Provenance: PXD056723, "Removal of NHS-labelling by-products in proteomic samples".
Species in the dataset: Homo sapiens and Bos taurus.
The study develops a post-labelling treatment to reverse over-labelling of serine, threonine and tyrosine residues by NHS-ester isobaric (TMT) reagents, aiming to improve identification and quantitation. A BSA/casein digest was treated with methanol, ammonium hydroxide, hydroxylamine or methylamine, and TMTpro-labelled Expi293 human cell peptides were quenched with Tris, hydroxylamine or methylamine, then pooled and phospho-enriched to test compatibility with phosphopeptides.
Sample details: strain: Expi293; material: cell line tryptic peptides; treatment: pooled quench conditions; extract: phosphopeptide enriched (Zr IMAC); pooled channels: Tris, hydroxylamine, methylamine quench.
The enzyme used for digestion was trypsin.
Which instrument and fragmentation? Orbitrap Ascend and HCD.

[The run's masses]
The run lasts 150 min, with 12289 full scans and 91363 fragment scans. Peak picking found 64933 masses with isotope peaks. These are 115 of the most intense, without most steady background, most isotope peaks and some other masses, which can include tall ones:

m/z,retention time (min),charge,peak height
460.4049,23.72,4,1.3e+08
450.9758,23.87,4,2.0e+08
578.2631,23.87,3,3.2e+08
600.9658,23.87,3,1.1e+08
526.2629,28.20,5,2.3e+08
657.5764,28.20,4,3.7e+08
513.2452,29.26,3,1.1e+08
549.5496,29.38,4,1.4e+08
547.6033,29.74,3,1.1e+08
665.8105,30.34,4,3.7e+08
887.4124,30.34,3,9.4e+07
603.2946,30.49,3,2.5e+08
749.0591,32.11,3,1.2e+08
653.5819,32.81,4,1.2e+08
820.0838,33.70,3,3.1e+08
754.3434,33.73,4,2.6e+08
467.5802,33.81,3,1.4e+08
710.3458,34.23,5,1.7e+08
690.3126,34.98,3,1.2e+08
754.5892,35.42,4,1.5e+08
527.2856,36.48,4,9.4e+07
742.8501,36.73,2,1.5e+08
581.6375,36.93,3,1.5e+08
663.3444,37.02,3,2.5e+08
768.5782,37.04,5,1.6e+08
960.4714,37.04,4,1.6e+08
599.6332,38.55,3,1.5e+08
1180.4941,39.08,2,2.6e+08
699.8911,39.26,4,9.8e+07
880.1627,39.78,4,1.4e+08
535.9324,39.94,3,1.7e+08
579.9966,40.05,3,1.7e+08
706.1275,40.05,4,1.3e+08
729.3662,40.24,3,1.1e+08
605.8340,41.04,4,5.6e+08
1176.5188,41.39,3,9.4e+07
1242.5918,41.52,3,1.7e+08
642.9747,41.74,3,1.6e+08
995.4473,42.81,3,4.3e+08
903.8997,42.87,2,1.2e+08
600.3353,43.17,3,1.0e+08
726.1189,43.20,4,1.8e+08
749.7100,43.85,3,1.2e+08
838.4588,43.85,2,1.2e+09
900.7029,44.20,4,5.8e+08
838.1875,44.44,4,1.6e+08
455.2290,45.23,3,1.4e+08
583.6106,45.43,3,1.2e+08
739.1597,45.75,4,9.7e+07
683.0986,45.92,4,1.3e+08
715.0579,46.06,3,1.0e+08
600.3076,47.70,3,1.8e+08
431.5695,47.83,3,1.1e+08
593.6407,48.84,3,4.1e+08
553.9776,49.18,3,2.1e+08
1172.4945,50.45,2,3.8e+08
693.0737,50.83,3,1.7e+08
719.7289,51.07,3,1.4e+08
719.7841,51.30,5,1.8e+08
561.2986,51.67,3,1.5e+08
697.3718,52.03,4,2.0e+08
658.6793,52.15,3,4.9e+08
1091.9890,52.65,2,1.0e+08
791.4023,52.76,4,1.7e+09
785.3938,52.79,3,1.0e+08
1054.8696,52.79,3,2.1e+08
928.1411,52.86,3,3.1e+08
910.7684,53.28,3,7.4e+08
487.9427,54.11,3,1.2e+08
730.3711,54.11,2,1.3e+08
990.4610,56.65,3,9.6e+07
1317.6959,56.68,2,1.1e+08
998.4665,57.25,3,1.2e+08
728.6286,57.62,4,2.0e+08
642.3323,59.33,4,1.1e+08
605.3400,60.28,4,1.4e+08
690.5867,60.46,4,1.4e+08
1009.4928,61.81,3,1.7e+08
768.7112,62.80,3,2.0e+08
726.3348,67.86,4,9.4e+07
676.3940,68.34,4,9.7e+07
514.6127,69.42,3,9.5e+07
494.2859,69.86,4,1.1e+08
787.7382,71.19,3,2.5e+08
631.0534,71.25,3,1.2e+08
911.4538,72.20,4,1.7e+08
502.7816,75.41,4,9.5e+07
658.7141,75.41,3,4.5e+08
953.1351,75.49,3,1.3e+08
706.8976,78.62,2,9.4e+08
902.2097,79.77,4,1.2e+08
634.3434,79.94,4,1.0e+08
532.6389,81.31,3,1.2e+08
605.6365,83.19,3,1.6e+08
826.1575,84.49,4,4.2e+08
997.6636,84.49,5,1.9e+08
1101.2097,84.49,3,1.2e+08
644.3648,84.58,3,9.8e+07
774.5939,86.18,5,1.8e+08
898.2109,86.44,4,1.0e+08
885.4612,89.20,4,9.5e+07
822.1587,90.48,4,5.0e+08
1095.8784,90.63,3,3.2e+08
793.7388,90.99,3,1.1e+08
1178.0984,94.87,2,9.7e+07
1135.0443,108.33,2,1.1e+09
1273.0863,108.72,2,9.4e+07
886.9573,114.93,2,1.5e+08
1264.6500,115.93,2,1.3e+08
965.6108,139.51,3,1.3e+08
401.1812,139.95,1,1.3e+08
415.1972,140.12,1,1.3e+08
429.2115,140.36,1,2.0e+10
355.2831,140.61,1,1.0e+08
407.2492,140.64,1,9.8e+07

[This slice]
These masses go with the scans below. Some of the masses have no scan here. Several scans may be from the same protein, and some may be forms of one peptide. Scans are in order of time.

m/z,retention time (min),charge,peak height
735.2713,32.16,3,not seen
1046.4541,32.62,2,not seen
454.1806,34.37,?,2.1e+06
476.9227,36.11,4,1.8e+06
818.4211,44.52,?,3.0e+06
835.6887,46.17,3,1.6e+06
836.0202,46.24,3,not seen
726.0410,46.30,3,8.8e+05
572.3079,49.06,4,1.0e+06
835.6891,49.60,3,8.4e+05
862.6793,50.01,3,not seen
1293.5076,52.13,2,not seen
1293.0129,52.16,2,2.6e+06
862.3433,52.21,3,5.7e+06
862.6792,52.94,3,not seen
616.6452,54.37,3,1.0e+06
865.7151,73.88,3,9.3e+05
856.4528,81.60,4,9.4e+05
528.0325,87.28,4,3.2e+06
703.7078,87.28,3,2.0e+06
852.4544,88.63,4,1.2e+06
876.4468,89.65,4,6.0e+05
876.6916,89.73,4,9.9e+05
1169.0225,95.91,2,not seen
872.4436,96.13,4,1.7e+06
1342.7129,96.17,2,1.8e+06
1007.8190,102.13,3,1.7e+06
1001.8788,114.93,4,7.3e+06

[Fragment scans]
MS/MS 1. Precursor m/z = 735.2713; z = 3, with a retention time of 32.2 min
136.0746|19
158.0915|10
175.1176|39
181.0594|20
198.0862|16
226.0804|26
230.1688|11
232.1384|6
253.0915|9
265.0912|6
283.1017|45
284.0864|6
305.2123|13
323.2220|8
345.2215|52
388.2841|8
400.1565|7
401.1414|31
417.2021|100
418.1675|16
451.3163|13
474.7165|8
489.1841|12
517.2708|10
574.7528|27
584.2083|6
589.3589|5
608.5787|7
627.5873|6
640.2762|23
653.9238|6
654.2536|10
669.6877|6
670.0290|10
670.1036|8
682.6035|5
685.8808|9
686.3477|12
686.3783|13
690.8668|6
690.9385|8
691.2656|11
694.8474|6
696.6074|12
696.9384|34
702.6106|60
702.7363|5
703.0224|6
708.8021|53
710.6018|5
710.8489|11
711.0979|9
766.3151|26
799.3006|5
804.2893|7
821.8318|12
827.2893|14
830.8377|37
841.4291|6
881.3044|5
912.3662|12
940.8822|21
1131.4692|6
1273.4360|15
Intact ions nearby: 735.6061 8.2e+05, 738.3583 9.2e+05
Assigned peaks: y1 +R = 175.1176, y2 +G = 232.1384, y3 +I = 345.2215, y5 +GD = 517.2708, y7(2+) +C[Carbamidomethyl]R = 417.2021, y8(2+) +D = 474.7165, y10(2+) +AE = 574.7528, y11(2+) +M = 640.2762, y12(2+) +H = 708.8021, y13(2+) +D = 766.3151, y14(2+) +E = 830.8377, y15(2+) +Y = 912.3662, y15(3+) = 608.5787, y16(2+) +G = 940.8822, y16(3+) = 627.5873, y1-NH3 = 158.0915, y10-NH3 = 1131.4692, y14-H2O(2+) = 821.8318, b2-H3PO4 = 226.0804, b3-H3PO4 = 283.1017, b7-H3PO4 = 827.2893, b11-H3PO4 = 1273.4360, b15-H3PO4(2+) = 881.3044, p-H3PO4(3+) = 702.6106, int. DH = 253.0915, int. DC[Carbamidomethyl]RG = 489.1841, Y immonium = 136.0746
Best candidate: [Acetyl]-S[Phospho]NGYEDHMAEDC[Carbamidomethyl]RGDIGR - almost certain

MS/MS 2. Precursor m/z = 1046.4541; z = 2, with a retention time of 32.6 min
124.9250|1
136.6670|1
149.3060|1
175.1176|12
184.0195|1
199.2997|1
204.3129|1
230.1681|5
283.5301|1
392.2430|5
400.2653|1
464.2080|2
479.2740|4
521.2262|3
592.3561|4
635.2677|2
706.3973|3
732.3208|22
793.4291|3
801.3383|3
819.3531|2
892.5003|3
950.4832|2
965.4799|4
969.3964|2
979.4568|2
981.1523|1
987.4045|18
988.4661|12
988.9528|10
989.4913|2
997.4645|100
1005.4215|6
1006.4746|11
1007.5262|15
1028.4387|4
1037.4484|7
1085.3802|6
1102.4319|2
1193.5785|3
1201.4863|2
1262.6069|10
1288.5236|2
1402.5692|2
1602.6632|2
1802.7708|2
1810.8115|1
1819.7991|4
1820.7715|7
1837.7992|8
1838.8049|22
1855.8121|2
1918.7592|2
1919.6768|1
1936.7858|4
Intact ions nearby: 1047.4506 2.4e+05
Assigned peaks: y1 +R = 175.1176, y4 +SSD = 464.2080, y5 +G = 521.2262, y6 +N = 635.2677, y7 +P = 732.3208, y10 +GES[Phospho] = 1085.3802, b1 +[TMTpro]-S = 392.2430, b2 +S = 479.2740, b3 +I = 592.3561, b4 +N = 706.3973, b5 +S = 793.4291, b6 +V = 892.5003, b7 +D = 1007.5262, b9 +GE = 1193.5785, b15 = 1802.7708, y8-H3PO4 = 801.3383, y10-H3PO4 = 987.4045, y11-H3PO4 = 1102.4319, y12-H3PO4 = 1201.4863, y13-H3PO4 = 1288.5236, y14-H3PO4 = 1402.5692, b10-H3PO4 = 1262.6069, b16-H3PO4 = 1819.7991, p-H3PO4(2+) = 997.4645, p-H2O(2+) = 1037.4484
Best candidate: [TMTpro]-SSINSVDGES[Phospho]PNGSSDR - almost certain

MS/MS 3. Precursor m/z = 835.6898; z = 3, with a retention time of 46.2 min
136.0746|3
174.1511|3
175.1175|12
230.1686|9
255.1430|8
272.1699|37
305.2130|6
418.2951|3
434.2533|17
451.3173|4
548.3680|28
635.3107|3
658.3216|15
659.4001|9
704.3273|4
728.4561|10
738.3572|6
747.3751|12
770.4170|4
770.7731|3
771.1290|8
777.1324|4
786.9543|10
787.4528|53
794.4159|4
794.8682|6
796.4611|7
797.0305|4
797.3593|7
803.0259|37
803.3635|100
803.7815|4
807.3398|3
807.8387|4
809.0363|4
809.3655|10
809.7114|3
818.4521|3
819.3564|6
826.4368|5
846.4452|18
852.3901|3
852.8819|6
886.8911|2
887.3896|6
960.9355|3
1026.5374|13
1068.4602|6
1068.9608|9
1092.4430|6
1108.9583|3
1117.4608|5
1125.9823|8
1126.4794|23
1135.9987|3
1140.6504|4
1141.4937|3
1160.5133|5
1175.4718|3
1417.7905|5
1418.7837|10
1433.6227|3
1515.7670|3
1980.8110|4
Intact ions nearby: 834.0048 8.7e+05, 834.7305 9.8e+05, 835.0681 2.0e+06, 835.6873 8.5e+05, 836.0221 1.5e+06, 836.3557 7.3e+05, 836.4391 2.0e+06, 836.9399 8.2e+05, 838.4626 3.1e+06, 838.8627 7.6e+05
Assigned peaks: y1 +R = 175.1175, y2 +P = 272.1699, y5 +FSE = 635.3107, b1 +[TMTpro]-L = 418.2951, b5 = 794.4159, b9(2+) = 658.3216, b12(2+) +ASD = 794.8682, b13(2+) +D = 852.3901, b17(2+) = 1117.4608, y2-NH3 = 255.1430, y6-H3PO4 = 704.3273, y7-H3PO4 = 819.3564, y10-H3PO4 = 1092.4430, y14-H3PO4(2+) = 807.3398, b14-H3PO4(2+) = 886.8911, b17-H3PO4(2+) = 1068.4602, p-H3PO4(3+) = 803.0259, Y immonium = 136.0746, tag ion = 305.2130, p-H3PO4(3+) 13C = 803.3635, y14-H3PO4(2+) 13C = 807.8387, b17-H3PO4(2+) 13C = 1068.9608
Best candidate: [TMTpro]-LSSSDRYSDASDDS[Phospho]FSEPR - highly likely

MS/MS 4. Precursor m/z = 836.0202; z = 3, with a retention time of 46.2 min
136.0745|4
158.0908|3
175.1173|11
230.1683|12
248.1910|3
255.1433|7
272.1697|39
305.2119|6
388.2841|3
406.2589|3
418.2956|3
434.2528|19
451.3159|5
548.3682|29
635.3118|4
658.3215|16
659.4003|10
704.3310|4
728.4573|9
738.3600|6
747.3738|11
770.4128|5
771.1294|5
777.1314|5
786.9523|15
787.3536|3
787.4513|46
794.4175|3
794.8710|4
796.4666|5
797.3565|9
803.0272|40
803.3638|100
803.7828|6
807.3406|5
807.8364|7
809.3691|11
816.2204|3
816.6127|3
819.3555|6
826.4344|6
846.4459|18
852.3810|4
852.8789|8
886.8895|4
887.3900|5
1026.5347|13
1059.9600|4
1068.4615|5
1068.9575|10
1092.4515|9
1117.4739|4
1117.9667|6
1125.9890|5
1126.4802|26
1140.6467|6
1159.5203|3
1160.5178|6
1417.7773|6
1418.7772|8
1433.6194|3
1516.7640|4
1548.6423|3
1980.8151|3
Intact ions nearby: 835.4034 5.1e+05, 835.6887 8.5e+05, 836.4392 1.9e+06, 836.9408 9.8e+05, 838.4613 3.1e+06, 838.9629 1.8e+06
Assigned peaks: y1 +R = 175.1173, y2 +P = 272.1697, y5 +FSE = 635.3118, b1 +[TMTpro]-L = 418.2956, b5 = 794.4175, b9(2+) = 658.3215, b12(2+) +ASD = 794.8710, b13(2+) +D = 852.3810, y1-NH3 = 158.0908, y2-NH3 = 255.1433, y6-H3PO4 = 704.3310, y7-H3PO4 = 819.3555, y10-H3PO4 = 1092.4515, y14-H3PO4(2+) = 807.3406, b14-H3PO4(2+) = 886.8895, b17-H3PO4(2+) = 1068.4615, p-H3PO4(3+) = 803.0272, Y immonium = 136.0745, tag ion = 305.2119, p-H3PO4(3+) 13C = 803.3638, y14-H3PO4(2+) 13C = 807.8364, b13(2+) 13C = 852.8789, b14-H3PO4(2+) 13C = 887.3900, b17-H3PO4(2+) 13C = 1068.9575
Best candidate: [TMTpro]-LSSSDRYSDASDDS[Phospho]FSEPR picked at isotope +1 - highly likely

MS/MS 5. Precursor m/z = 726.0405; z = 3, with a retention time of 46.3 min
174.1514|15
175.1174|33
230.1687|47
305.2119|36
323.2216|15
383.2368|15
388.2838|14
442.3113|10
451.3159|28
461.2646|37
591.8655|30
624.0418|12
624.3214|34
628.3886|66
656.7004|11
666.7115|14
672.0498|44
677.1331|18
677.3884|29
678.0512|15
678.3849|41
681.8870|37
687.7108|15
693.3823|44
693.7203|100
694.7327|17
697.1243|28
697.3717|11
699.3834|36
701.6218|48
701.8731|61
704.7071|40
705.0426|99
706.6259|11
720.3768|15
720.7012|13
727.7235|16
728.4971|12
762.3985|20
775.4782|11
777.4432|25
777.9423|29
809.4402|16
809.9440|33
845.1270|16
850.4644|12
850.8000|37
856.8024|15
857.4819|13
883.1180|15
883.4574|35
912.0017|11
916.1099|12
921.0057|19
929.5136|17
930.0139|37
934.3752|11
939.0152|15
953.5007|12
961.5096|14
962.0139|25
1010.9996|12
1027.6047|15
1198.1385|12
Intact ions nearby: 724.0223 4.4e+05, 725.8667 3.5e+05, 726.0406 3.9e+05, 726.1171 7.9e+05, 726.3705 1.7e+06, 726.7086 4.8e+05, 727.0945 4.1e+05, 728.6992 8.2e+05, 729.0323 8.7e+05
Assigned peaks: y1 +R = 175.1174, y12(2+) = 762.3985, tag ion = 305.2119
Best candidate: [TMTpro]-MTDVFEGSIIRC[Carbamidomethyl]MRR picked at isotope +1 - less likely / [TMTpro]-STPFELMQERDSK[TMTpro] - less likely
The evidence is split between these peptides.

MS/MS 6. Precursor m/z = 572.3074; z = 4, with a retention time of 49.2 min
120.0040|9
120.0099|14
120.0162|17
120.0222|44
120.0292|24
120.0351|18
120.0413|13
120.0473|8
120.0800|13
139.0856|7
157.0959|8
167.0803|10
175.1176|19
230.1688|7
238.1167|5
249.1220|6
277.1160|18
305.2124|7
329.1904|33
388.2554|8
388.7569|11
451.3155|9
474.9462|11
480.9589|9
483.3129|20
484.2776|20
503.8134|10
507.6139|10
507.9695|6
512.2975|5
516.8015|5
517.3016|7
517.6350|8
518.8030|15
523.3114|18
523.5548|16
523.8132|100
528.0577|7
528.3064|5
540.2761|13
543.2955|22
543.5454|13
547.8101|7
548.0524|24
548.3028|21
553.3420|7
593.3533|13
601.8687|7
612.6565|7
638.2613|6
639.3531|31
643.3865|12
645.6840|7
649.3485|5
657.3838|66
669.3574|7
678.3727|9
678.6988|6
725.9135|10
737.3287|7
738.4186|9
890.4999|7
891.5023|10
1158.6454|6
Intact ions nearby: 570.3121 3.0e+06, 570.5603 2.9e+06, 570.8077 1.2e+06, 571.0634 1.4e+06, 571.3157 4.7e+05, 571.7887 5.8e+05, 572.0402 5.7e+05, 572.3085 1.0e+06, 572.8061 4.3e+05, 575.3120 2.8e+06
Assigned peaks: y1 +R = 175.1176, y3 +PG = 329.1904, y6 +AGT[Phospho] = 638.2613, y7 +V = 737.3287, b3(2+) +[TMTpro]-K[TMTpro]LD = 483.3129, b5(2+) +YG = 593.3533, b6(2+) +Q = 657.3838, b7(2+) +H = 725.9135, b7(3+) = 484.2776, b8(3+) +V = 517.3016, y7-H3PO4 = 639.3531, y8-H3PO4 = 738.4186, p-H3PO4(4+) = 547.8101, tag ion = 305.2124, b8(3+) 13C = 517.6350
Best candidate: [TMTpro]-K[TMTpro]LDYGQHVVAGT[Phospho]PGR - almost certain

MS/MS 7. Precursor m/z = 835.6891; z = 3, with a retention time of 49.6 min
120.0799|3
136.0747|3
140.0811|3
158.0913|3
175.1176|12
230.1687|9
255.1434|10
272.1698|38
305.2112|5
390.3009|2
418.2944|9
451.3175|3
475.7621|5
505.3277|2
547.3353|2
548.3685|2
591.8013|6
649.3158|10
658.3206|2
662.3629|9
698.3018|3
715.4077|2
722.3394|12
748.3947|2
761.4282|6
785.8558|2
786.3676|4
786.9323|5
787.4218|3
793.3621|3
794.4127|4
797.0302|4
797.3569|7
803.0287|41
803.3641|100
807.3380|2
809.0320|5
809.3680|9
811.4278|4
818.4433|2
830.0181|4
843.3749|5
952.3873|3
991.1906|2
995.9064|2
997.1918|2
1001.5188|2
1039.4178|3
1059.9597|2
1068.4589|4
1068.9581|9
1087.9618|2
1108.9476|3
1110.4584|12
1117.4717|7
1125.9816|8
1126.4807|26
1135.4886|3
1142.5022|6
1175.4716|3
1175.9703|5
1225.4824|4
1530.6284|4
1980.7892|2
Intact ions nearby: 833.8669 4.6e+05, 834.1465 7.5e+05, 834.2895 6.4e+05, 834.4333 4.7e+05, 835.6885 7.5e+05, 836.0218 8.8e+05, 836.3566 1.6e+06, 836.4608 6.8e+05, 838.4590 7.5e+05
The same precursor as scan 3, but 3 min later. A modification may sit on another residue here, which would move the fragments between the two sites. Shared peaks include scan 3's b1, b5, y1 and y2.
Assigned peaks: y1 +R = 175.1176, y2 +P = 272.1698, y6 = 722.3394, y8 +DD = 952.3873, y9 +S = 1039.4178, y10 +A = 1110.4584, y11 +D = 1225.4824, b1 +[TMTpro]-L = 418.2944, b2 +S = 505.3277, b5 +SSD = 794.4127, b6(2+) +R = 475.7621, b9(2+) +YS[Phospho]D = 698.3018, y1-NH3 = 158.0913, y2-NH3 = 255.1434, y14-H3PO4(2+) = 807.3380, b8-H3PO4(2+) = 591.8013, b9-H3PO4(2+) = 649.3158, b12-H3PO4(2+) = 785.8558, b13-H3PO4(2+) = 843.3749, b17-H3PO4(2+) = 1068.4589, b17-NH3(2+) = 1108.9476, a1 = 390.3009, p-H3PO4(3+) = 803.0287, p-NH3(3+) = 830.0181, F immonium = 120.0799, Y immonium = 136.0747, tag ion = 305.2112, p-H3PO4(3+) 13C = 803.3641, b17-H3PO4(2+) 13C = 1068.9581
Best candidate: [TMTpro]-LSSSDRYS[Phospho]DASDDSFSEPR - almost certain

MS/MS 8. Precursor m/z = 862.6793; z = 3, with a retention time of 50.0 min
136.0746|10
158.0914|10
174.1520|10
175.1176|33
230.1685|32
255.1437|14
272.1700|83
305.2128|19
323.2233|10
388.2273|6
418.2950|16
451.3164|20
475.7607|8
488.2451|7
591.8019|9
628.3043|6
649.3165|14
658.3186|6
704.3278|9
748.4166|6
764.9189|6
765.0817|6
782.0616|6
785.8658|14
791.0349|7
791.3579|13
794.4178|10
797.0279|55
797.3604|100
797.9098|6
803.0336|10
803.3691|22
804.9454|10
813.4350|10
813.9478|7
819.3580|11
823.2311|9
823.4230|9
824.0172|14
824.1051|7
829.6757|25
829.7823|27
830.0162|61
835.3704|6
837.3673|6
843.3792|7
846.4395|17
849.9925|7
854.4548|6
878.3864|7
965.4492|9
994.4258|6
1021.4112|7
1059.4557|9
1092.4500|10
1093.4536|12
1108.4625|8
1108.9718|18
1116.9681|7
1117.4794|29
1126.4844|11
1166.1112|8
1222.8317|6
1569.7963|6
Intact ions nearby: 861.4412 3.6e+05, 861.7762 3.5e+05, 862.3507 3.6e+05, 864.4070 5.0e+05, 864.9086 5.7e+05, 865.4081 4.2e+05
Assigned peaks: y1 +R = 175.1176, y2 +P = 272.1700, y4 +SE = 488.2451, b1 +[TMTpro]-L = 418.2950, b5 = 794.4178, b6(2+) +R = 475.7607, y1-NH3 = 158.0914, y2-NH3 = 255.1437, y6-H3PO4 = 704.3278, y7-H3PO4 = 819.3580, y9-H3PO4 = 1021.4112, y10-H3PO4 = 1092.4500, b8-H3PO4(2+) = 591.8019, b9-H3PO4(2+) = 649.3165, b12-H3PO4(2+) = 785.8658, b13-H3PO4(2+) = 843.3792, Y immonium = 136.0746, tag ion = 305.2128, y10-H3PO4 13C = 1093.4536
Best candidate: [TMTpro]-LSSSDRYS[Phospho]DASDDS[Phospho]FSEPR picked at isotope +1 - highly likely / [TMTpro]-LSSSDRYS[Phospho]DASDDSFS[Phospho]EPR picked at isotope +1 - less likely
The peaks do not settle the modification site.

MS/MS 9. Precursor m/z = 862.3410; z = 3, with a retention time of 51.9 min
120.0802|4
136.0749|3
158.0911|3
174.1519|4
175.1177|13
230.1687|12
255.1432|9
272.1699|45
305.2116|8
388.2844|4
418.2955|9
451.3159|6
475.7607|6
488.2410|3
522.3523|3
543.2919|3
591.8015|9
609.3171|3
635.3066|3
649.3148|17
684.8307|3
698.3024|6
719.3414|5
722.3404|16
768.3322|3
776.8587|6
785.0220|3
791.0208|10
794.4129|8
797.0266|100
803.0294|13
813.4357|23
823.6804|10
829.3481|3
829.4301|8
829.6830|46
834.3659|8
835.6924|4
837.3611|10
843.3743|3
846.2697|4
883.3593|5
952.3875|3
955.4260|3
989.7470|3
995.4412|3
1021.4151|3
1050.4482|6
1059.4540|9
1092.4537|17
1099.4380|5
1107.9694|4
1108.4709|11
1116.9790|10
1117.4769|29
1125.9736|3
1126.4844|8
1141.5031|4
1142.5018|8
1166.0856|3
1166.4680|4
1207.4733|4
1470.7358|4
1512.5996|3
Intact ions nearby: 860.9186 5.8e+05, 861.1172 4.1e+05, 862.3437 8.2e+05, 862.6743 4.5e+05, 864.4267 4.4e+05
Compared with scan 3, the neutral mass is about 79.95 Da heavier. Shared peaks include that scan's b1, b5, y1, y2 and y5. Moved by the same mass, divided by the ion's charge: that scan's b9(2+) to 698.3024.
Assigned peaks: y1 +R = 175.1177, y2 +P = 272.1699, y4 +SE = 488.2410, y5 +F = 635.3066, y6 +S = 722.3404, y7 +D = 837.3611, y8 +D = 952.3875, b1 +[TMTpro]-L = 418.2955, b5 = 794.4129, b6(2+) +R = 475.7607, b9(2+) +YS[Phospho]D = 698.3024, y1-NH3 = 158.0911, y2-NH3 = 255.1432, y9-H3PO4 = 1021.4151, y10-H3PO4 = 1092.4537, y11-H3PO4 = 1207.4733, b8-H3PO4(2+) = 591.8015, b9-H3PO4(2+) = 649.3148, b10-H3PO4(2+) = 684.8307, b11-H3PO4(2+) = 768.3322, b13-H3PO4(2+) = 883.3593, p-H3PO4(3+) = 829.6830, F immonium = 120.0802, Y immonium = 136.0749, tag ion = 305.2116
Best candidate: [TMTpro]-LSSSDRYS[Phospho]DAS[Phospho]DDSFSEPR - almost certain

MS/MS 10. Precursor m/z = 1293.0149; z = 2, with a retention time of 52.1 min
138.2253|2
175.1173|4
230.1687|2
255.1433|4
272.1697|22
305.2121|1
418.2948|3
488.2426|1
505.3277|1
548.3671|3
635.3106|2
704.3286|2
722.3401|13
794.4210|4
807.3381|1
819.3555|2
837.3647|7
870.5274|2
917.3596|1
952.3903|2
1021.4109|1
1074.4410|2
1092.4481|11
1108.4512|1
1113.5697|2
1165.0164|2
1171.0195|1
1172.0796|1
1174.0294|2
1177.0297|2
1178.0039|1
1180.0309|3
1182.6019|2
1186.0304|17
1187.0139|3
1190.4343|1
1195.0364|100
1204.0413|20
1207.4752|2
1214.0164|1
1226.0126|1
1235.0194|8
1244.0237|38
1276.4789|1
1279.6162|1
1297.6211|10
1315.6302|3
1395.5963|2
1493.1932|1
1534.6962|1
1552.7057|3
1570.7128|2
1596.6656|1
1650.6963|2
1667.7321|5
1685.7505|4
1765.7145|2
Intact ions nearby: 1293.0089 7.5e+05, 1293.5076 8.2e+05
Same neutral mass as scan 9, in a different charge state and at about the same time. Shared peaks include scan 9's b5, y1, y2, y4, y5, y6, y7 and y8.
Assigned peaks: y1 +R = 175.1173, y2 +P = 272.1697, y4 +SE = 488.2426, y5 +F = 635.3106, y6 +S = 722.3401, y7 +D = 837.3647, y8 +D = 952.3903, y10 +AS[Phospho] = 1190.4343, b1 +[TMTpro]-L = 418.2948, b2 +S = 505.3277, b5 +SSD = 794.4210, b7 +RY = 1113.5697, b9 +S[Phospho]D = 1395.5963, y2-NH3 = 255.1433, y6-H2O = 704.3286, y7-H2O = 819.3555, y9-H3PO4 = 1021.4109, y10-H3PO4 = 1092.4481, y11-H3PO4 = 1207.4752, b8-H3PO4 = 1182.6019, b9-H3PO4 = 1297.6211, b12-H3PO4 = 1650.6963, b13-H3PO4 = 1765.7145, b17-H3PO4(2+) = 1108.4512, p-H3PO4(2+) = 1244.0237, tag ion = 305.2121
Best candidate: [TMTpro]-LSSSDRYS[Phospho]DAS[Phospho]DDSFSEPR - about even / [TMTpro]-LSS[Phospho]SDRYSDAS[Phospho]DDSFSEPR - less likely / [TMTpro]-LSSS[Phospho]DRYSDAS[Phospho]DDSFSEPR - less likely
The peaks do not settle the modification site.

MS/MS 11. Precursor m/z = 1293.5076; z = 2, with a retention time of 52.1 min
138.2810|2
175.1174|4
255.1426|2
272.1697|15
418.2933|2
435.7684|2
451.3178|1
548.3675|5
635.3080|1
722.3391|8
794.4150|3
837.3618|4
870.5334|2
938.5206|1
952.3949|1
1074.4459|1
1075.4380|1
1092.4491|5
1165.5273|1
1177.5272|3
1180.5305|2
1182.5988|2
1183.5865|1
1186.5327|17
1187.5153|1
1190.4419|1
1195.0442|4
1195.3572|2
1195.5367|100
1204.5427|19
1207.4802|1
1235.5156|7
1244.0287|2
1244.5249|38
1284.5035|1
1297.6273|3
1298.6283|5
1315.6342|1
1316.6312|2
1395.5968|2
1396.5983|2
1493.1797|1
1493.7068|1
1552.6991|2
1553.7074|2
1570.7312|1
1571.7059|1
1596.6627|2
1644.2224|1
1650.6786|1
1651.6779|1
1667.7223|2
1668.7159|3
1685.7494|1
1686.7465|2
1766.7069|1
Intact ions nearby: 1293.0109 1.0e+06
Assigned peaks: y1 +R = 175.1174, y2 +P = 272.1697, y5 +FSE = 635.3080, y6 +S = 722.3391, y7 +D = 837.3618, y8 +D = 952.3949, b1 +[TMTpro]-L = 418.2933, b5 = 794.4150, b9 = 1395.5968, y2-NH3 = 255.1426, y10-H3PO4 = 1092.4491, y11-H3PO4 = 1207.4802, b8-H3PO4 = 1182.5988, b9-H3PO4 = 1297.6273, b12-H3PO4 = 1650.6786, p-H3PO4(2+) = 1244.0287, p-NH3(2+) = 1284.5035, p-H3PO4(2+) 13C = 1244.5249, b9-H3PO4 13C = 1298.6283, b9 13C = 1396.5983, b12-H3PO4 13C = 1651.6779
Best candidate: [TMTpro]-LSSSDRYS[Phospho]DAS[Phospho]DDSFSEPR picked at isotope +1 - more likely than not / [TMTpro]-LS[Phospho]SSDRYSDAS[Phospho]DDSFSEPR picked at isotope +1 - less likely / [TMTpro]-LSSS[Phospho]DRYSDAS[Phospho]DDSFSEPR picked at isotope +1 - less likely / [TMTpro]-LSS[Phospho]SDRYSDAS[Phospho]DDSFSEPR picked at isotope +1 - less likely
The peaks do not settle the modification site.

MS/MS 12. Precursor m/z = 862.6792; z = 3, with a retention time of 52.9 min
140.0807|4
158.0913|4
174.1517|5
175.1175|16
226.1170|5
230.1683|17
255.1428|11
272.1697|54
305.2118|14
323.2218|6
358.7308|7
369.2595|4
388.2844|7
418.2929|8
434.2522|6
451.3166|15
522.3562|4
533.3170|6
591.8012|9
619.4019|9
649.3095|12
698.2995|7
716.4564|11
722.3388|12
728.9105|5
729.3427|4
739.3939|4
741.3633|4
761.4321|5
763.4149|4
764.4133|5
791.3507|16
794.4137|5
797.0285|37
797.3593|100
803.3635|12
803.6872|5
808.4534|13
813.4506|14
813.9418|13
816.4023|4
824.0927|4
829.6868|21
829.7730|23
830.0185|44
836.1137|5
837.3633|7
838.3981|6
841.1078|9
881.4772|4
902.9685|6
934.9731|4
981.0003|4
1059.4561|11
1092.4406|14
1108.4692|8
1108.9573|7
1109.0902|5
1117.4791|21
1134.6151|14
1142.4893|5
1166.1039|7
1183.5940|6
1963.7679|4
Assigned peaks: y1 +R = 175.1175, y2 +P = 272.1697, y6 = 722.3388, y7 +D = 837.3633, b1 +[TMTpro]-L = 418.2929, b5 = 794.4137, b9(2+) = 698.2995, y1-NH3 = 158.0913, y2-NH3 = 255.1428, y10-H3PO4 = 1092.4406, b8-H3PO4(2+) = 591.8012, b9-H3PO4(2+) = 649.3095, p-H3PO4(3+) = 829.6868, tag ion = 305.2118, p-H3PO4(3+) 13C = 830.0185
Best candidate: [TMTpro]-LSSSDRYS[Phospho]DAS[Phospho]DDSFSEPR picked at isotope +1 - more likely than not / [TMTpro]-LS[Phospho]SSDRYSDAS[Phospho]DDSFSEPR picked at isotope +1 - less likely / [TMTpro]-LSS[Phospho]SDRYSDAS[Phospho]DDSFSEPR picked at isotope +1 - less likely
The peaks do not settle the modification site.

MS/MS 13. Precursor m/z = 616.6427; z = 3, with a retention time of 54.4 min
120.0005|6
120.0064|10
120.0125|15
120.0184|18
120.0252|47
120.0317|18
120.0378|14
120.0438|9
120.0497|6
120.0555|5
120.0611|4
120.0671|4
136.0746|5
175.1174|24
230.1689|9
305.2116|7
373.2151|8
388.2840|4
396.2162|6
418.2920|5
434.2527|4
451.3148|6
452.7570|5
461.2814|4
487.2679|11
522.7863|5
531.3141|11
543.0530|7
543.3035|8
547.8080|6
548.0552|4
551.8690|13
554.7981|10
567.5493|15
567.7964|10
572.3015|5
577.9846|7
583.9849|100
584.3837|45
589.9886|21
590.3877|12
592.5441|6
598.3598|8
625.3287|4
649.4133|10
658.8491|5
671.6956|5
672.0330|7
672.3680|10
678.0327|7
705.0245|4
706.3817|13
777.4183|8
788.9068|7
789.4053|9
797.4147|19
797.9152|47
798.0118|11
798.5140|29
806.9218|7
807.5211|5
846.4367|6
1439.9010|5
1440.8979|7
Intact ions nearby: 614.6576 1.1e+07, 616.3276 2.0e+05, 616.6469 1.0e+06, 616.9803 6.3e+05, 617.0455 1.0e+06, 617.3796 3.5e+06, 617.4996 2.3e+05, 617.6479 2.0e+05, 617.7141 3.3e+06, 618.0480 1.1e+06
Assigned peaks: y1 +R = 175.1174, y6 = 706.3817, y7 +A = 777.4183, b1 +[TMTpro]-E = 434.2527, b4(2+) +SNR = 396.2162, b5(2+) +L = 452.7570, y8-H3PO4 = 846.4367, y12-H3PO4(2+) = 658.8491, b6-H3PO4(2+) = 487.2679, b7-H3PO4(2+) = 522.7863, p-H3PO4(3+) = 583.9849, Y immonium = 136.0746, tag ion = 305.2116
Best candidate: [TMTpro]-ESNRLS[Phospho]APSYLAR - almost certain

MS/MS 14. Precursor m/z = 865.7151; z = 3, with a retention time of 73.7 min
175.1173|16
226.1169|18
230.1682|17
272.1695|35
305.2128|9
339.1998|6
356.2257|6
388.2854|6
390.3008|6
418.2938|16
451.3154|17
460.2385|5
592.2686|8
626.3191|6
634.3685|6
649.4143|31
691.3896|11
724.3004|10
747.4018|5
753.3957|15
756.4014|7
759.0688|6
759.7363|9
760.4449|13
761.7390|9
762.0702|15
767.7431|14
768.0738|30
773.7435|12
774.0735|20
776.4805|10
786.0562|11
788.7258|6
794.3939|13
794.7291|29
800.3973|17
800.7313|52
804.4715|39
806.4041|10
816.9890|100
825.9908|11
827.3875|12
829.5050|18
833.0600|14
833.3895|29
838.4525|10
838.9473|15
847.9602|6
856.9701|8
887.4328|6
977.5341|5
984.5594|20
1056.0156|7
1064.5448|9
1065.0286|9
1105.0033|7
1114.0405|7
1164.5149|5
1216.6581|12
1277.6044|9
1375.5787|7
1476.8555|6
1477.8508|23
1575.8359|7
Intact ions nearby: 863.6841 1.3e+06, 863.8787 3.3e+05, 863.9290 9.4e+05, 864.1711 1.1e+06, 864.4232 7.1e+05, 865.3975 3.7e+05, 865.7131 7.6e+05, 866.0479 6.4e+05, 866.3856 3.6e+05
Assigned peaks: no assignments
Best candidate: unknown

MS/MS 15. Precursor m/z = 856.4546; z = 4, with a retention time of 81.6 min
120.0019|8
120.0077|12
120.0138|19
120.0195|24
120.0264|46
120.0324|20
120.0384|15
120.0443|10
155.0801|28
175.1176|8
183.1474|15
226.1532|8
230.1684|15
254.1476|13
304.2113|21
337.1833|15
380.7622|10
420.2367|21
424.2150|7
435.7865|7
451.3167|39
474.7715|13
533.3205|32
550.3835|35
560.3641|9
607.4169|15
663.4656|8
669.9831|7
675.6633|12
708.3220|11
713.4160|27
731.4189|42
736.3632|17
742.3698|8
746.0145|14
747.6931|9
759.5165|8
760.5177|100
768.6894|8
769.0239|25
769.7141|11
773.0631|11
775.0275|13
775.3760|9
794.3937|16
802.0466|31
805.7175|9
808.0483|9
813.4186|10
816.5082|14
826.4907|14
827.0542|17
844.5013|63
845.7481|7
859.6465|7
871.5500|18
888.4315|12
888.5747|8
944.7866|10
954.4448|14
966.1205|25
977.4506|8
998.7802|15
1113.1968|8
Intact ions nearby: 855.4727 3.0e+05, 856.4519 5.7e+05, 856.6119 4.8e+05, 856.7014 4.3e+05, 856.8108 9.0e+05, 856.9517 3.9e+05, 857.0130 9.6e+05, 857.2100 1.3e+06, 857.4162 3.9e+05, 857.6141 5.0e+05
Assigned peaks: y1 +K[TMTpro] = 451.3167, y2 +V = 550.3835, y3 +I = 663.4656, y4 +P = 760.5177, y4(2+) = 380.7622, y5 +Q = 888.5747, b13(3+) = 669.9831, b14(3+) +D = 708.3220, b15(3+) +L = 746.0145, b16(3+) +S = 775.0275, b17(3+) +V = 808.0483, b18(3+) +I = 845.7481, b19(3+) +Q = 888.4315, y5-NH3 = 871.5500
Best candidate: [TMTpro]-NK[TMTpro]STSS[Phospho]AM[Oxidation]SGSHQDLSVIQPIVK[TMTpro] - less likely / [TMTpro]-NK[TMTpro]STS[Phospho]SAM[Oxidation]SGSHQDLSVIQPIVK[TMTpro] - less likely / [TMTpro]-NK[TMTpro]STSSAM[Oxidation]SGS[Phospho]HQDLSVIQPIVK[TMTpro] - less likely / [TMTpro]-NK[TMTpro]STSSAM[Oxidation]SGSHQDLS[Phospho]VIQPIVK[TMTpro] - less likely
The peaks do not settle the modification site.

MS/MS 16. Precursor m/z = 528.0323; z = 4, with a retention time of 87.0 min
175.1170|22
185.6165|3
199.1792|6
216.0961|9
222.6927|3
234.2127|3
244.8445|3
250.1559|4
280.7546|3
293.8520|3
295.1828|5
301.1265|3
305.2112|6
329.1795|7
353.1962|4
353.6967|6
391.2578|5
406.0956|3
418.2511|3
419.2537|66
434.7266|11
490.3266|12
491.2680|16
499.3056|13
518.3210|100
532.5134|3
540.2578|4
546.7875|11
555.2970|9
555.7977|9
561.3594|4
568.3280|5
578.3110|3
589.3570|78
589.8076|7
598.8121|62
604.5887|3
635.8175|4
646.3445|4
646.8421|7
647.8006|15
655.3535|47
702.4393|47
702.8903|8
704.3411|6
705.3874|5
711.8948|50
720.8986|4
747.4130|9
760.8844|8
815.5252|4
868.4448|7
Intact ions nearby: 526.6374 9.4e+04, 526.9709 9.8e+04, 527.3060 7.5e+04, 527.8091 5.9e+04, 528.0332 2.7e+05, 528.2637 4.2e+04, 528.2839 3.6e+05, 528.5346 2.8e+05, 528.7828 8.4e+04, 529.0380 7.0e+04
Assigned peaks: y1 +R = 175.1170, y4 +PAR = 499.3056, y4(2+) = 250.1559, y8(2+) = 540.2578, y10(2+) +SQ = 647.8006, y11(2+) +L = 704.3411, y12(2+) +L = 760.8844, b1 +[TMTpro]-N = 419.2537, b2 +V = 518.3210, b3 +A = 589.3570, b4 +L = 702.4393, b5 +L = 815.5252, y5-H3PO4 = 568.3280, y6-H3PO4 = 705.3874, y6-H3PO4(2+) = 353.1962, y7-H3PO4 = 868.4448, y7-H3PO4(2+) = 434.7266, y8-H3PO4(2+) = 491.2680, y9-H3PO4(2+) = 555.2970, y10-H3PO4(2+) = 598.8121, y11-H3PO4(2+) = 655.3535, y12-H3PO4(2+) = 711.8948, y13-H3PO4(2+) = 747.4130, a1 = 391.2578, a2 = 490.3266, a3 = 561.3594, int. SQ = 216.0961, int. YH = 301.1265, int. LSQ = 329.1795, tag ion = 305.2112, y9-H3PO4(2+) 13C = 555.7977
Best candidate: [TMTpro]-NVALLSQLYHS[Phospho]PARR - almost certain

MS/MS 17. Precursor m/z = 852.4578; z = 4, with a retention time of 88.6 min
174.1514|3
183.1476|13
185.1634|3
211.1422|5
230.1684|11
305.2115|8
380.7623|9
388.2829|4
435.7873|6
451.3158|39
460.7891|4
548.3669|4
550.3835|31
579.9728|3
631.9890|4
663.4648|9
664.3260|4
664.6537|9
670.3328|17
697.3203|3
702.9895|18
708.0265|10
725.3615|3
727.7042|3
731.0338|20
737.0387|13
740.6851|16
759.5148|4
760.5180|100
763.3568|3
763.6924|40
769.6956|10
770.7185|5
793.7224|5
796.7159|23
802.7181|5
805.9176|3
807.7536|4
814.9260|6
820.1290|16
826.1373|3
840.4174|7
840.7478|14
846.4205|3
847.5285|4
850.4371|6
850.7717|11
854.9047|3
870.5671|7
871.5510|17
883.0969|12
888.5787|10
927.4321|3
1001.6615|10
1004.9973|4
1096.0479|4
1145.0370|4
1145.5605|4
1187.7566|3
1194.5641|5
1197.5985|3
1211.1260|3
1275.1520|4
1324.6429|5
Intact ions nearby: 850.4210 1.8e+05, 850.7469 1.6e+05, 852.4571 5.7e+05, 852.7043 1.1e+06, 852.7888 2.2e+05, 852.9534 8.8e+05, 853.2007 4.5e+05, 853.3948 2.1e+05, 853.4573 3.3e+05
Assigned peaks: y1 +K[TMTpro] = 451.3158, y2 +V = 550.3835, y3 +I = 663.4648, y4 +P = 760.5180, y4(2+) = 380.7623, y5 +Q = 888.5787, y6 +I = 1001.6615, y8 +SV = 1187.7566, b13(3+) = 664.6537, b14(3+) +D = 702.9895, b15(3+) +L = 740.6851, b16(3+) +S = 769.6956, b17(3+) +V = 802.7181, b18(3+) +I = 840.4174, b19(3+) +Q = 883.0969, y5-NH3 = 871.5510, b3-H3PO4(2+) = 460.7891, b11-H3PO4(2+) = 814.9260, b11-H2O(2+) = 854.9047, b14-H3PO4(2+) = 1004.9973, b16-H2O(2+) = 1145.0370, b17-H2O(2+) = 1194.5641, b18-H3PO4(2+) = 1211.1260, b19-H3PO4(2+) = 1275.1520, int. PI-CO = 183.1476, int. PI = 211.1422, tag ion = 305.2115, b18(3+) 13C = 840.7478
Best candidate: [TMTpro]-NK[TMTpro]S[Phospho]TSSAMSGSHQDLSVIQPIVK[TMTpro] - about even / [TMTpro]-NK[TMTpro]STSSAMSGS[Phospho]HQDLSVIQPIVK[TMTpro] - less likely / [TMTpro]-NK[TMTpro]STSSAMS[Phospho]GSHQDLSVIQPIVK[TMTpro] - less likely / [TMTpro]-NK[TMTpro]STSS[Phospho]AMSGSHQDLSVIQPIVK[TMTpro] - less likely
The peaks do not settle the modification site.

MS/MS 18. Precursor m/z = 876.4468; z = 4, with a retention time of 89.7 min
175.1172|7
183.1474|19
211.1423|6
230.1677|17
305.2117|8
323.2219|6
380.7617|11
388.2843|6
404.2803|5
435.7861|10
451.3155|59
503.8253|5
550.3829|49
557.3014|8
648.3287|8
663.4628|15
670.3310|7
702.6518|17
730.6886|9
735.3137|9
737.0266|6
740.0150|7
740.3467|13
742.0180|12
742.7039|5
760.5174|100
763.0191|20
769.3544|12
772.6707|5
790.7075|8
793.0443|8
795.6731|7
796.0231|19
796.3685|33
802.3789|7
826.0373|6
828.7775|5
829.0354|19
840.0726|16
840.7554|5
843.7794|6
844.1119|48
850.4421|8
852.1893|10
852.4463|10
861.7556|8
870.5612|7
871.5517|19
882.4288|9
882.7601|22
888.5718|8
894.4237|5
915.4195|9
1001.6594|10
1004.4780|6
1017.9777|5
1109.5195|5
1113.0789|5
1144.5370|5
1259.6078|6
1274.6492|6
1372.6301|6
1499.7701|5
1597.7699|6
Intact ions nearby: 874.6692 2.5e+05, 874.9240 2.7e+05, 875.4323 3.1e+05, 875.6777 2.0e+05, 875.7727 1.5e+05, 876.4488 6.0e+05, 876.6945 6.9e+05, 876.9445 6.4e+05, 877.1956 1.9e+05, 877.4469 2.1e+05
Assigned peaks: y1 +K[TMTpro] = 451.3155, y2 +V = 550.3829, y3 +I = 663.4628, y4 +P = 760.5174, y4(2+) = 380.7617, y5 +Q = 888.5718, y6 +I = 1001.6594, y18(3+) = 793.0443, b15(3+) = 772.6707, y5-NH3 = 871.5517, b15-H3PO4(2+) = 1109.5195, tag ion = 305.2117
Best candidate: [TMTpro]-NK[TMTpro]STSS[Phospho]AM[Oxidation]SGS[Phospho]HQDLSVIQPIVK[TMTpro] - less likely / [TMTpro]-NK[TMTpro]STSS[Phospho]AM[Oxidation]S[Phospho]GSHQDLSVIQPIVK[TMTpro] - less likely / [TMTpro]-NK[TMTpro]STS[Phospho]S[Phospho]AM[Oxidation]SGSHQDLSVIQPIVK[TMTpro] - less likely / [TMTpro]-NK[TMTpro]STSSAM[Oxidation]S[Phospho]GS[Phospho]HQDLSVIQPIVK[TMTpro] - less likely
The peaks do not settle the modification site.

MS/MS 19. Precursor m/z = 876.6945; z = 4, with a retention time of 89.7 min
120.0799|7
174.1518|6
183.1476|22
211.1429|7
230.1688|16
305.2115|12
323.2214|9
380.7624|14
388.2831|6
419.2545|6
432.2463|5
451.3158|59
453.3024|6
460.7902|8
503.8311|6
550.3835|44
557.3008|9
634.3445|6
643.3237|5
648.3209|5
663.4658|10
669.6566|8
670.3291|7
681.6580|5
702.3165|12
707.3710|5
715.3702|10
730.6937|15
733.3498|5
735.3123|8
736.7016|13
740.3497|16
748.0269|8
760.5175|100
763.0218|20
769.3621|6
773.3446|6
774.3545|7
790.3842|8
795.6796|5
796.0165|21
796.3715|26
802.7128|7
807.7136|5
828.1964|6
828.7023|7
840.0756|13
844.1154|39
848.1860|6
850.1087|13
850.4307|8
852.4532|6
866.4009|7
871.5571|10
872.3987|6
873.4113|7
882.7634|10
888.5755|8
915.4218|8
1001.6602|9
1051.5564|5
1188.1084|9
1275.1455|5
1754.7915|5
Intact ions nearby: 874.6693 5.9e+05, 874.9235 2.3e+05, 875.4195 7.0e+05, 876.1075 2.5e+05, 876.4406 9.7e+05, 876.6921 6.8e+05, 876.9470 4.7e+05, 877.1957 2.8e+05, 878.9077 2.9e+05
Assigned peaks: y1 +K[TMTpro] = 451.3158, y2 +V = 550.3835, y3 +I = 663.4658, y4 +P = 760.5175, y4(2+) = 380.7624, y5 +Q = 888.5755, y6 +I = 1001.6602, b1 +[TMTpro]-N = 419.2545, b18(3+) = 872.3987, y5-NH3 = 871.5571, b3-H3PO4(2+) = 460.7902, tag ion = 305.2115
Best candidate: [TMTpro]-NK[TMTpro]S[Phospho]TSSAM[Oxidation]SGS[Phospho]HQDLSVIQPIVK[TMTpro] picked at isotope +1 - less likely / [TMTpro]-NK[TMTpro]S[Phospho]TSSAM[Oxidation]S[Phospho]GSHQDLSVIQPIVK[TMTpro] picked at isotope +1 - less likely / [TMTpro]-NK[TMTpro]S[Phospho]TSSAM[Oxidation]SGSHQDLS[Phospho]VIQPIVK[TMTpro] picked at isotope +1 - less likely / [TMTpro]-NK[TMTpro]S[Phospho]TSS[Phospho]AM[Oxidation]SGSHQDLSVIQPIVK[TMTpro] picked at isotope +1 - less likely
The peaks do not settle the modification site.

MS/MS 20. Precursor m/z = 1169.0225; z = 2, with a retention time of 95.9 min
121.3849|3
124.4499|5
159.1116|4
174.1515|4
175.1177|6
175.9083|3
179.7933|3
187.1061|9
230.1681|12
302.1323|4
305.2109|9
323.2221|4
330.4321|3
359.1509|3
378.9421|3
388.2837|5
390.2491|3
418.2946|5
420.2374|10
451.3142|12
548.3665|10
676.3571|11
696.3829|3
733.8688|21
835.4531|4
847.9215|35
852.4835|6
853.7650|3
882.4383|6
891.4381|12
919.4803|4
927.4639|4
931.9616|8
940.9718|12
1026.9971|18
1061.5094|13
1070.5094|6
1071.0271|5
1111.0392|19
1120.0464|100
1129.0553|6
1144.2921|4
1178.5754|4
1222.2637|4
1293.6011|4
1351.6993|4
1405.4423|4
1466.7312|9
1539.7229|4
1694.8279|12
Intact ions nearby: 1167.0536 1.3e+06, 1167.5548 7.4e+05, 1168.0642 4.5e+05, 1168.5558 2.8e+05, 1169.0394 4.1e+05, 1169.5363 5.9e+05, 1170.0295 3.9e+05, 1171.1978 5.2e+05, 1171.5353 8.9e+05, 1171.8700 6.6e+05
Assigned peaks: b1 +[TMTpro]-D = 420.2374, b3 +LY = 696.3829, b4 +R = 852.4835, b9 = 1351.6993, b9(2+) = 676.3571, b10 +D = 1466.7312, b10(2+) = 733.8688, b12 +LD = 1694.8279, b12(2+) = 847.9215, b13(2+) +S = 891.4381, b14(2+) +V = 940.9718, b16(2+) +GD = 1026.9971, y2-H3PO4 = 187.1061, y3-H3PO4 = 302.1323, y4-H3PO4 = 359.1509, b4-NH3 = 835.4531, b13-H2O(2+) = 882.4383, b14-H2O(2+) = 931.9616, b17-H3PO4(2+) = 1061.5094, p-H3PO4(2+) = 1120.0464, tag ion = 305.2109
Best candidate: [TMTpro]-DLYRPLSSDDLDSVGDS[Phospho]V - highly likely

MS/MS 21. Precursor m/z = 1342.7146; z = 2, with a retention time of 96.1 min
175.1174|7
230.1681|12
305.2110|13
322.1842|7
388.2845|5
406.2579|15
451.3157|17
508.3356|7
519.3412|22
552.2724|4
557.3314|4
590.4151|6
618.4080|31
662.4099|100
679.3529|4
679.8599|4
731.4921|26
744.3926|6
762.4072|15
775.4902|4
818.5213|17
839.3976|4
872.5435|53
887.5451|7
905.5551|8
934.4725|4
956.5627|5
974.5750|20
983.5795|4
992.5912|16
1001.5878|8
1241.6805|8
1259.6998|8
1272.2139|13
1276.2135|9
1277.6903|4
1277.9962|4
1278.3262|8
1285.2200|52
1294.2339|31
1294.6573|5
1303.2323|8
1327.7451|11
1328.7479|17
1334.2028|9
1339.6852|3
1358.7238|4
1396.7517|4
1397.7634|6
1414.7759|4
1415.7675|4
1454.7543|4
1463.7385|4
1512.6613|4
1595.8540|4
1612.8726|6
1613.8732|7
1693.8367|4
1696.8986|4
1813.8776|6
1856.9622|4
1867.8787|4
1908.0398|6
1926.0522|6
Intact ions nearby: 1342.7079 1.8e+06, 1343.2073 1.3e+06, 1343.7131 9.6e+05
Assigned peaks: y1 +K[TMTpro] = 451.3157, y2 +G = 508.3356, y4 +PG = 662.4099, y5 +L = 775.4902, y6 +P = 872.5435, y7 +E = 1001.5878, y10 +PTQ = 1327.7451, y11 +S = 1414.7759, y13 +PT = 1612.8726, b1 +[TMTpro]-T = 406.2579, b2 +L = 519.3412, b3 +V = 618.4080, b4 +L = 731.4921, b5 +S = 818.5213, b6 +S = 905.5551, y7-H2O = 983.5795, y11-H2O = 1396.7517, y13-NH3 = 1595.8540, b6-H2O = 887.5451, b7-H3PO4 = 974.5750, b10-H3PO4 = 1259.6998, a3 = 590.4151, p-NH3(2+) = 1334.2028, tag ion = 305.2110, y10 13C = 1328.7479, y11-H2O 13C = 1397.7634, y11 13C = 1415.7675, y13 13C = 1613.8732
Best candidate: [TMTpro]-TLVLSSS[Phospho]PTSPTQEPLPGGK[TMTpro] - more likely than not / [TMTpro]-TLVLSSSPTS[Phospho]PTQEPLPGGK[TMTpro] - less likely / [TMTpro]-TLVLSSSPT[Phospho]SPTQEPLPGGK[TMTpro] - less likely
The peaks do not settle the modification site.

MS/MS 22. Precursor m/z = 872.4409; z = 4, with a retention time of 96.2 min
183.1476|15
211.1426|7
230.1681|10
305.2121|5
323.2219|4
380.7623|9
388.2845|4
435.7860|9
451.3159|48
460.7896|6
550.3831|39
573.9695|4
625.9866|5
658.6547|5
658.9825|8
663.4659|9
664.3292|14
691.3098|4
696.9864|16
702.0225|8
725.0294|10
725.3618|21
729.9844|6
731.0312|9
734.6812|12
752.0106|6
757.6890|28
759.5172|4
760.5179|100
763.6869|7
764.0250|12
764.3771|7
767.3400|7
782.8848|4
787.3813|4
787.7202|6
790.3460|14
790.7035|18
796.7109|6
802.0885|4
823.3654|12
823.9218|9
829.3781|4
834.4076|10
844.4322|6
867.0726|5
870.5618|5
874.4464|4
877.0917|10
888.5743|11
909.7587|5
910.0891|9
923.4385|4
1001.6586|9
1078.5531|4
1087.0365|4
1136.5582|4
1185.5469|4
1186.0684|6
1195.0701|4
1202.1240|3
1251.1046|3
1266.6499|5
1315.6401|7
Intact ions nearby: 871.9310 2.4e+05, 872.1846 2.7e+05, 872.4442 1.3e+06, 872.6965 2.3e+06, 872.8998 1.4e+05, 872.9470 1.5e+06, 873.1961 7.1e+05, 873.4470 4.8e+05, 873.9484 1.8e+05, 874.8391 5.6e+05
Assigned peaks: y1 +K[TMTpro] = 451.3159, y2 +V = 550.3831, y3 +I = 663.4659, y4 +P = 760.5179, y4(2+) = 380.7623, y5 +Q = 888.5743, y6 +I = 1001.6586, b13(3+) = 691.3098, b15(3+) +DL = 767.3400, b17(3+) +SV = 829.3781, b18(3+) +I = 867.0726, b19(3+) +Q = 909.7587, b3-H3PO4(2+) = 460.7896, b9-H3PO4(2+) = 782.8848, b12-H3PO4(2+) = 923.4385, b18-H3PO4(2+) = 1251.1046, int. PI-CO = 183.1476, int. PI = 211.1426, tag ion = 305.2121, b19(3+) 13C = 910.0891
Best candidate: [TMTpro]-NK[TMTpro]S[Phospho]TSS[Phospho]AMSGSHQDLSVIQPIVK[TMTpro] - less likely / [TMTpro]-NK[TMTpro]S[Phospho]TSSAMS[Phospho]GSHQDLSVIQPIVK[TMTpro] - less likely / [TMTpro]-NK[TMTpro]S[Phospho]TS[Phospho]SAMSGSHQDLSVIQPIVK[TMTpro] - less likely / [TMTpro]-NK[TMTpro]S[Phospho]TSSAMSGS[Phospho]HQDLSVIQPIVK[TMTpro] - less likely
The peaks do not settle the modification site.

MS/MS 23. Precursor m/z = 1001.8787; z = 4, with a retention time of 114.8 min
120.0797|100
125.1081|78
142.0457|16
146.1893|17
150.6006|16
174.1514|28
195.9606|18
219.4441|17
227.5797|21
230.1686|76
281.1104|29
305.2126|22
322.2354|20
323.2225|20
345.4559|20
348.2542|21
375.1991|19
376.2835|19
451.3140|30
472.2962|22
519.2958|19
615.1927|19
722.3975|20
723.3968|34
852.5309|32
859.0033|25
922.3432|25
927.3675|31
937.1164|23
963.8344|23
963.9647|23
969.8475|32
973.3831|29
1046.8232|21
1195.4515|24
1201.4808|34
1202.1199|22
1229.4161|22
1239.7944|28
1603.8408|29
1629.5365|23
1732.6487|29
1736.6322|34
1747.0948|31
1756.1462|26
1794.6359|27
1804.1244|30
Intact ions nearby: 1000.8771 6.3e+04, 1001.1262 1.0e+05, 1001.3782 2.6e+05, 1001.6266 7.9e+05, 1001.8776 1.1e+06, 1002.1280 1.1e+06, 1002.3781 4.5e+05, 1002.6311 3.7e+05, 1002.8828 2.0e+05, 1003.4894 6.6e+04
Assigned peaks: no assignments
Best candidate: no reliable match

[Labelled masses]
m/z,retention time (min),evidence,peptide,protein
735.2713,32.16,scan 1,[Acetyl]-S[Phospho]NGYEDHMAEDC[Carbamidomethyl]RGDIGR,ELAVL1
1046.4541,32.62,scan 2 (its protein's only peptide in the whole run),[TMTpro]-SSINSVDGES[Phospho]PNGSSDR,TBC1D23 (rests on one peptide)
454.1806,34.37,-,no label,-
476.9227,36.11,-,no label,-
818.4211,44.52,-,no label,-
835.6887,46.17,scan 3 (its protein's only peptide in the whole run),[TMTpro]-LSSSDRYSDASDDS[Phospho]FSEPR,CTPS2 (rests on one peptide)
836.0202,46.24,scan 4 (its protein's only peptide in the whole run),[TMTpro]-LSSSDRYSDASDDS[Phospho]FSEPR picked at isotope +1,CTPS2 (rests on one peptide)
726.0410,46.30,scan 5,[TMTpro]-MTDVFEGSIIRC[Carbamidomethyl]MRR picked at isotope +1 (only a guess),-
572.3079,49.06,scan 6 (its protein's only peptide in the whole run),[TMTpro]-K[TMTpro]LDYGQHVVAGT[Phospho]PGR,EIF4A3 (rests on one peptide)
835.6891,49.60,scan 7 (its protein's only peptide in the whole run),[TMTpro]-LSSSDRYS[Phospho]DASDDSFSEPR,CTPS2 (rests on one peptide)
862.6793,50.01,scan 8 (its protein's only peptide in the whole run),[TMTpro]-LSSSDRYS[Phospho]DASDDS[Phospho]FSEPR picked at isotope +1 (site uncertain),CTPS2 (rests on one peptide)
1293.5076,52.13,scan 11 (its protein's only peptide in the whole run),[TMTpro]-LSSSDRYS[Phospho]DAS[Phospho]DDSFSEPR picked at isotope +1 (site uncertain),CTPS2 (rests on one peptide)
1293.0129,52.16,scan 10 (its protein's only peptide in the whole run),[TMTpro]-LSSSDRYS[Phospho]DAS[Phospho]DDSFSEPR (site uncertain),CTPS2 (rests on one peptide)
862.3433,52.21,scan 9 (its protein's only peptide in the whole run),[TMTpro]-LSSSDRYS[Phospho]DAS[Phospho]DDSFSEPR,CTPS2 (rests on one peptide)
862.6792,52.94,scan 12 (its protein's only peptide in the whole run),[TMTpro]-LSSSDRYS[Phospho]DAS[Phospho]DDSFSEPR picked at isotope +1 (site uncertain),CTPS2 (rests on one peptide)
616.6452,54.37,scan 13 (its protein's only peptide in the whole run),[TMTpro]-ESNRLS[Phospho]APSYLAR,SAV1 (rests on one peptide)
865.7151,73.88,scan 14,no label,-
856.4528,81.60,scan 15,[TMTpro]-NK[TMTpro]STSS[Phospho]AM[Oxidation]SGSHQDLSVIQPIVK[TMTpro] (only a guess),"RAB3IP, if the peptide is right"
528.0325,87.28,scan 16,[TMTpro]-NVALLSQLYHS[Phospho]PARR,ELAVL1
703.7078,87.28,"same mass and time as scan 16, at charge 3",[TMTpro]-NVALLSQLYHS[Phospho]PARR,ELAVL1
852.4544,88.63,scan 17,[TMTpro]-NK[TMTpro]S[Phospho]TSSAMSGSHQDLSVIQPIVK[TMTpro] (site uncertain),RAB3IP
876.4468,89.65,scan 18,[TMTpro]-NK[TMTpro]STSS[Phospho]AM[Oxidation]SGS[Phospho]HQDLSVIQPIVK[TMTpro] (only a guess),"RAB3IP, if the peptide is right"
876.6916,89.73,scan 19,[TMTpro]-NK[TMTpro]S[Phospho]TSSAM[Oxidation]SGS[Phospho]HQDLSVIQPIVK[TMTpro] picked at isotope +1 (only a guess),"RAB3IP, if the peptide is right"
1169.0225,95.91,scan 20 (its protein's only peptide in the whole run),[TMTpro]-DLYRPLSSDDLDSVGDS[Phospho]V,DCLK1 (rests on one peptide)
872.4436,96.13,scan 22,[TMTpro]-NK[TMTpro]S[Phospho]TSS[Phospho]AMSGSHQDLSVIQPIVK[TMTpro] (only a guess),"RAB3IP, if the peptide is right"
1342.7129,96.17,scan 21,[TMTpro]-TLVLSSS[Phospho]PTSPTQEPLPGGK[TMTpro] (site uncertain),RAB3IP
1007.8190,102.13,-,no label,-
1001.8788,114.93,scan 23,no label,-

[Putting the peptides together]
- Scans 1 and 16: 2 peptides of ELAV-like protein 1 (ELAVL1, Q15717). These scans cover residues 2-19 and 192-206 of its 326 residues.
- Scans 17 and 21: 2 peptides of Rab-3A-interacting protein (RAB3IP, Q96QF0). These scans cover residues 257-276 and 286-308 of its 476 residues. Scans 15, 18, 19 and 22 may belong here too.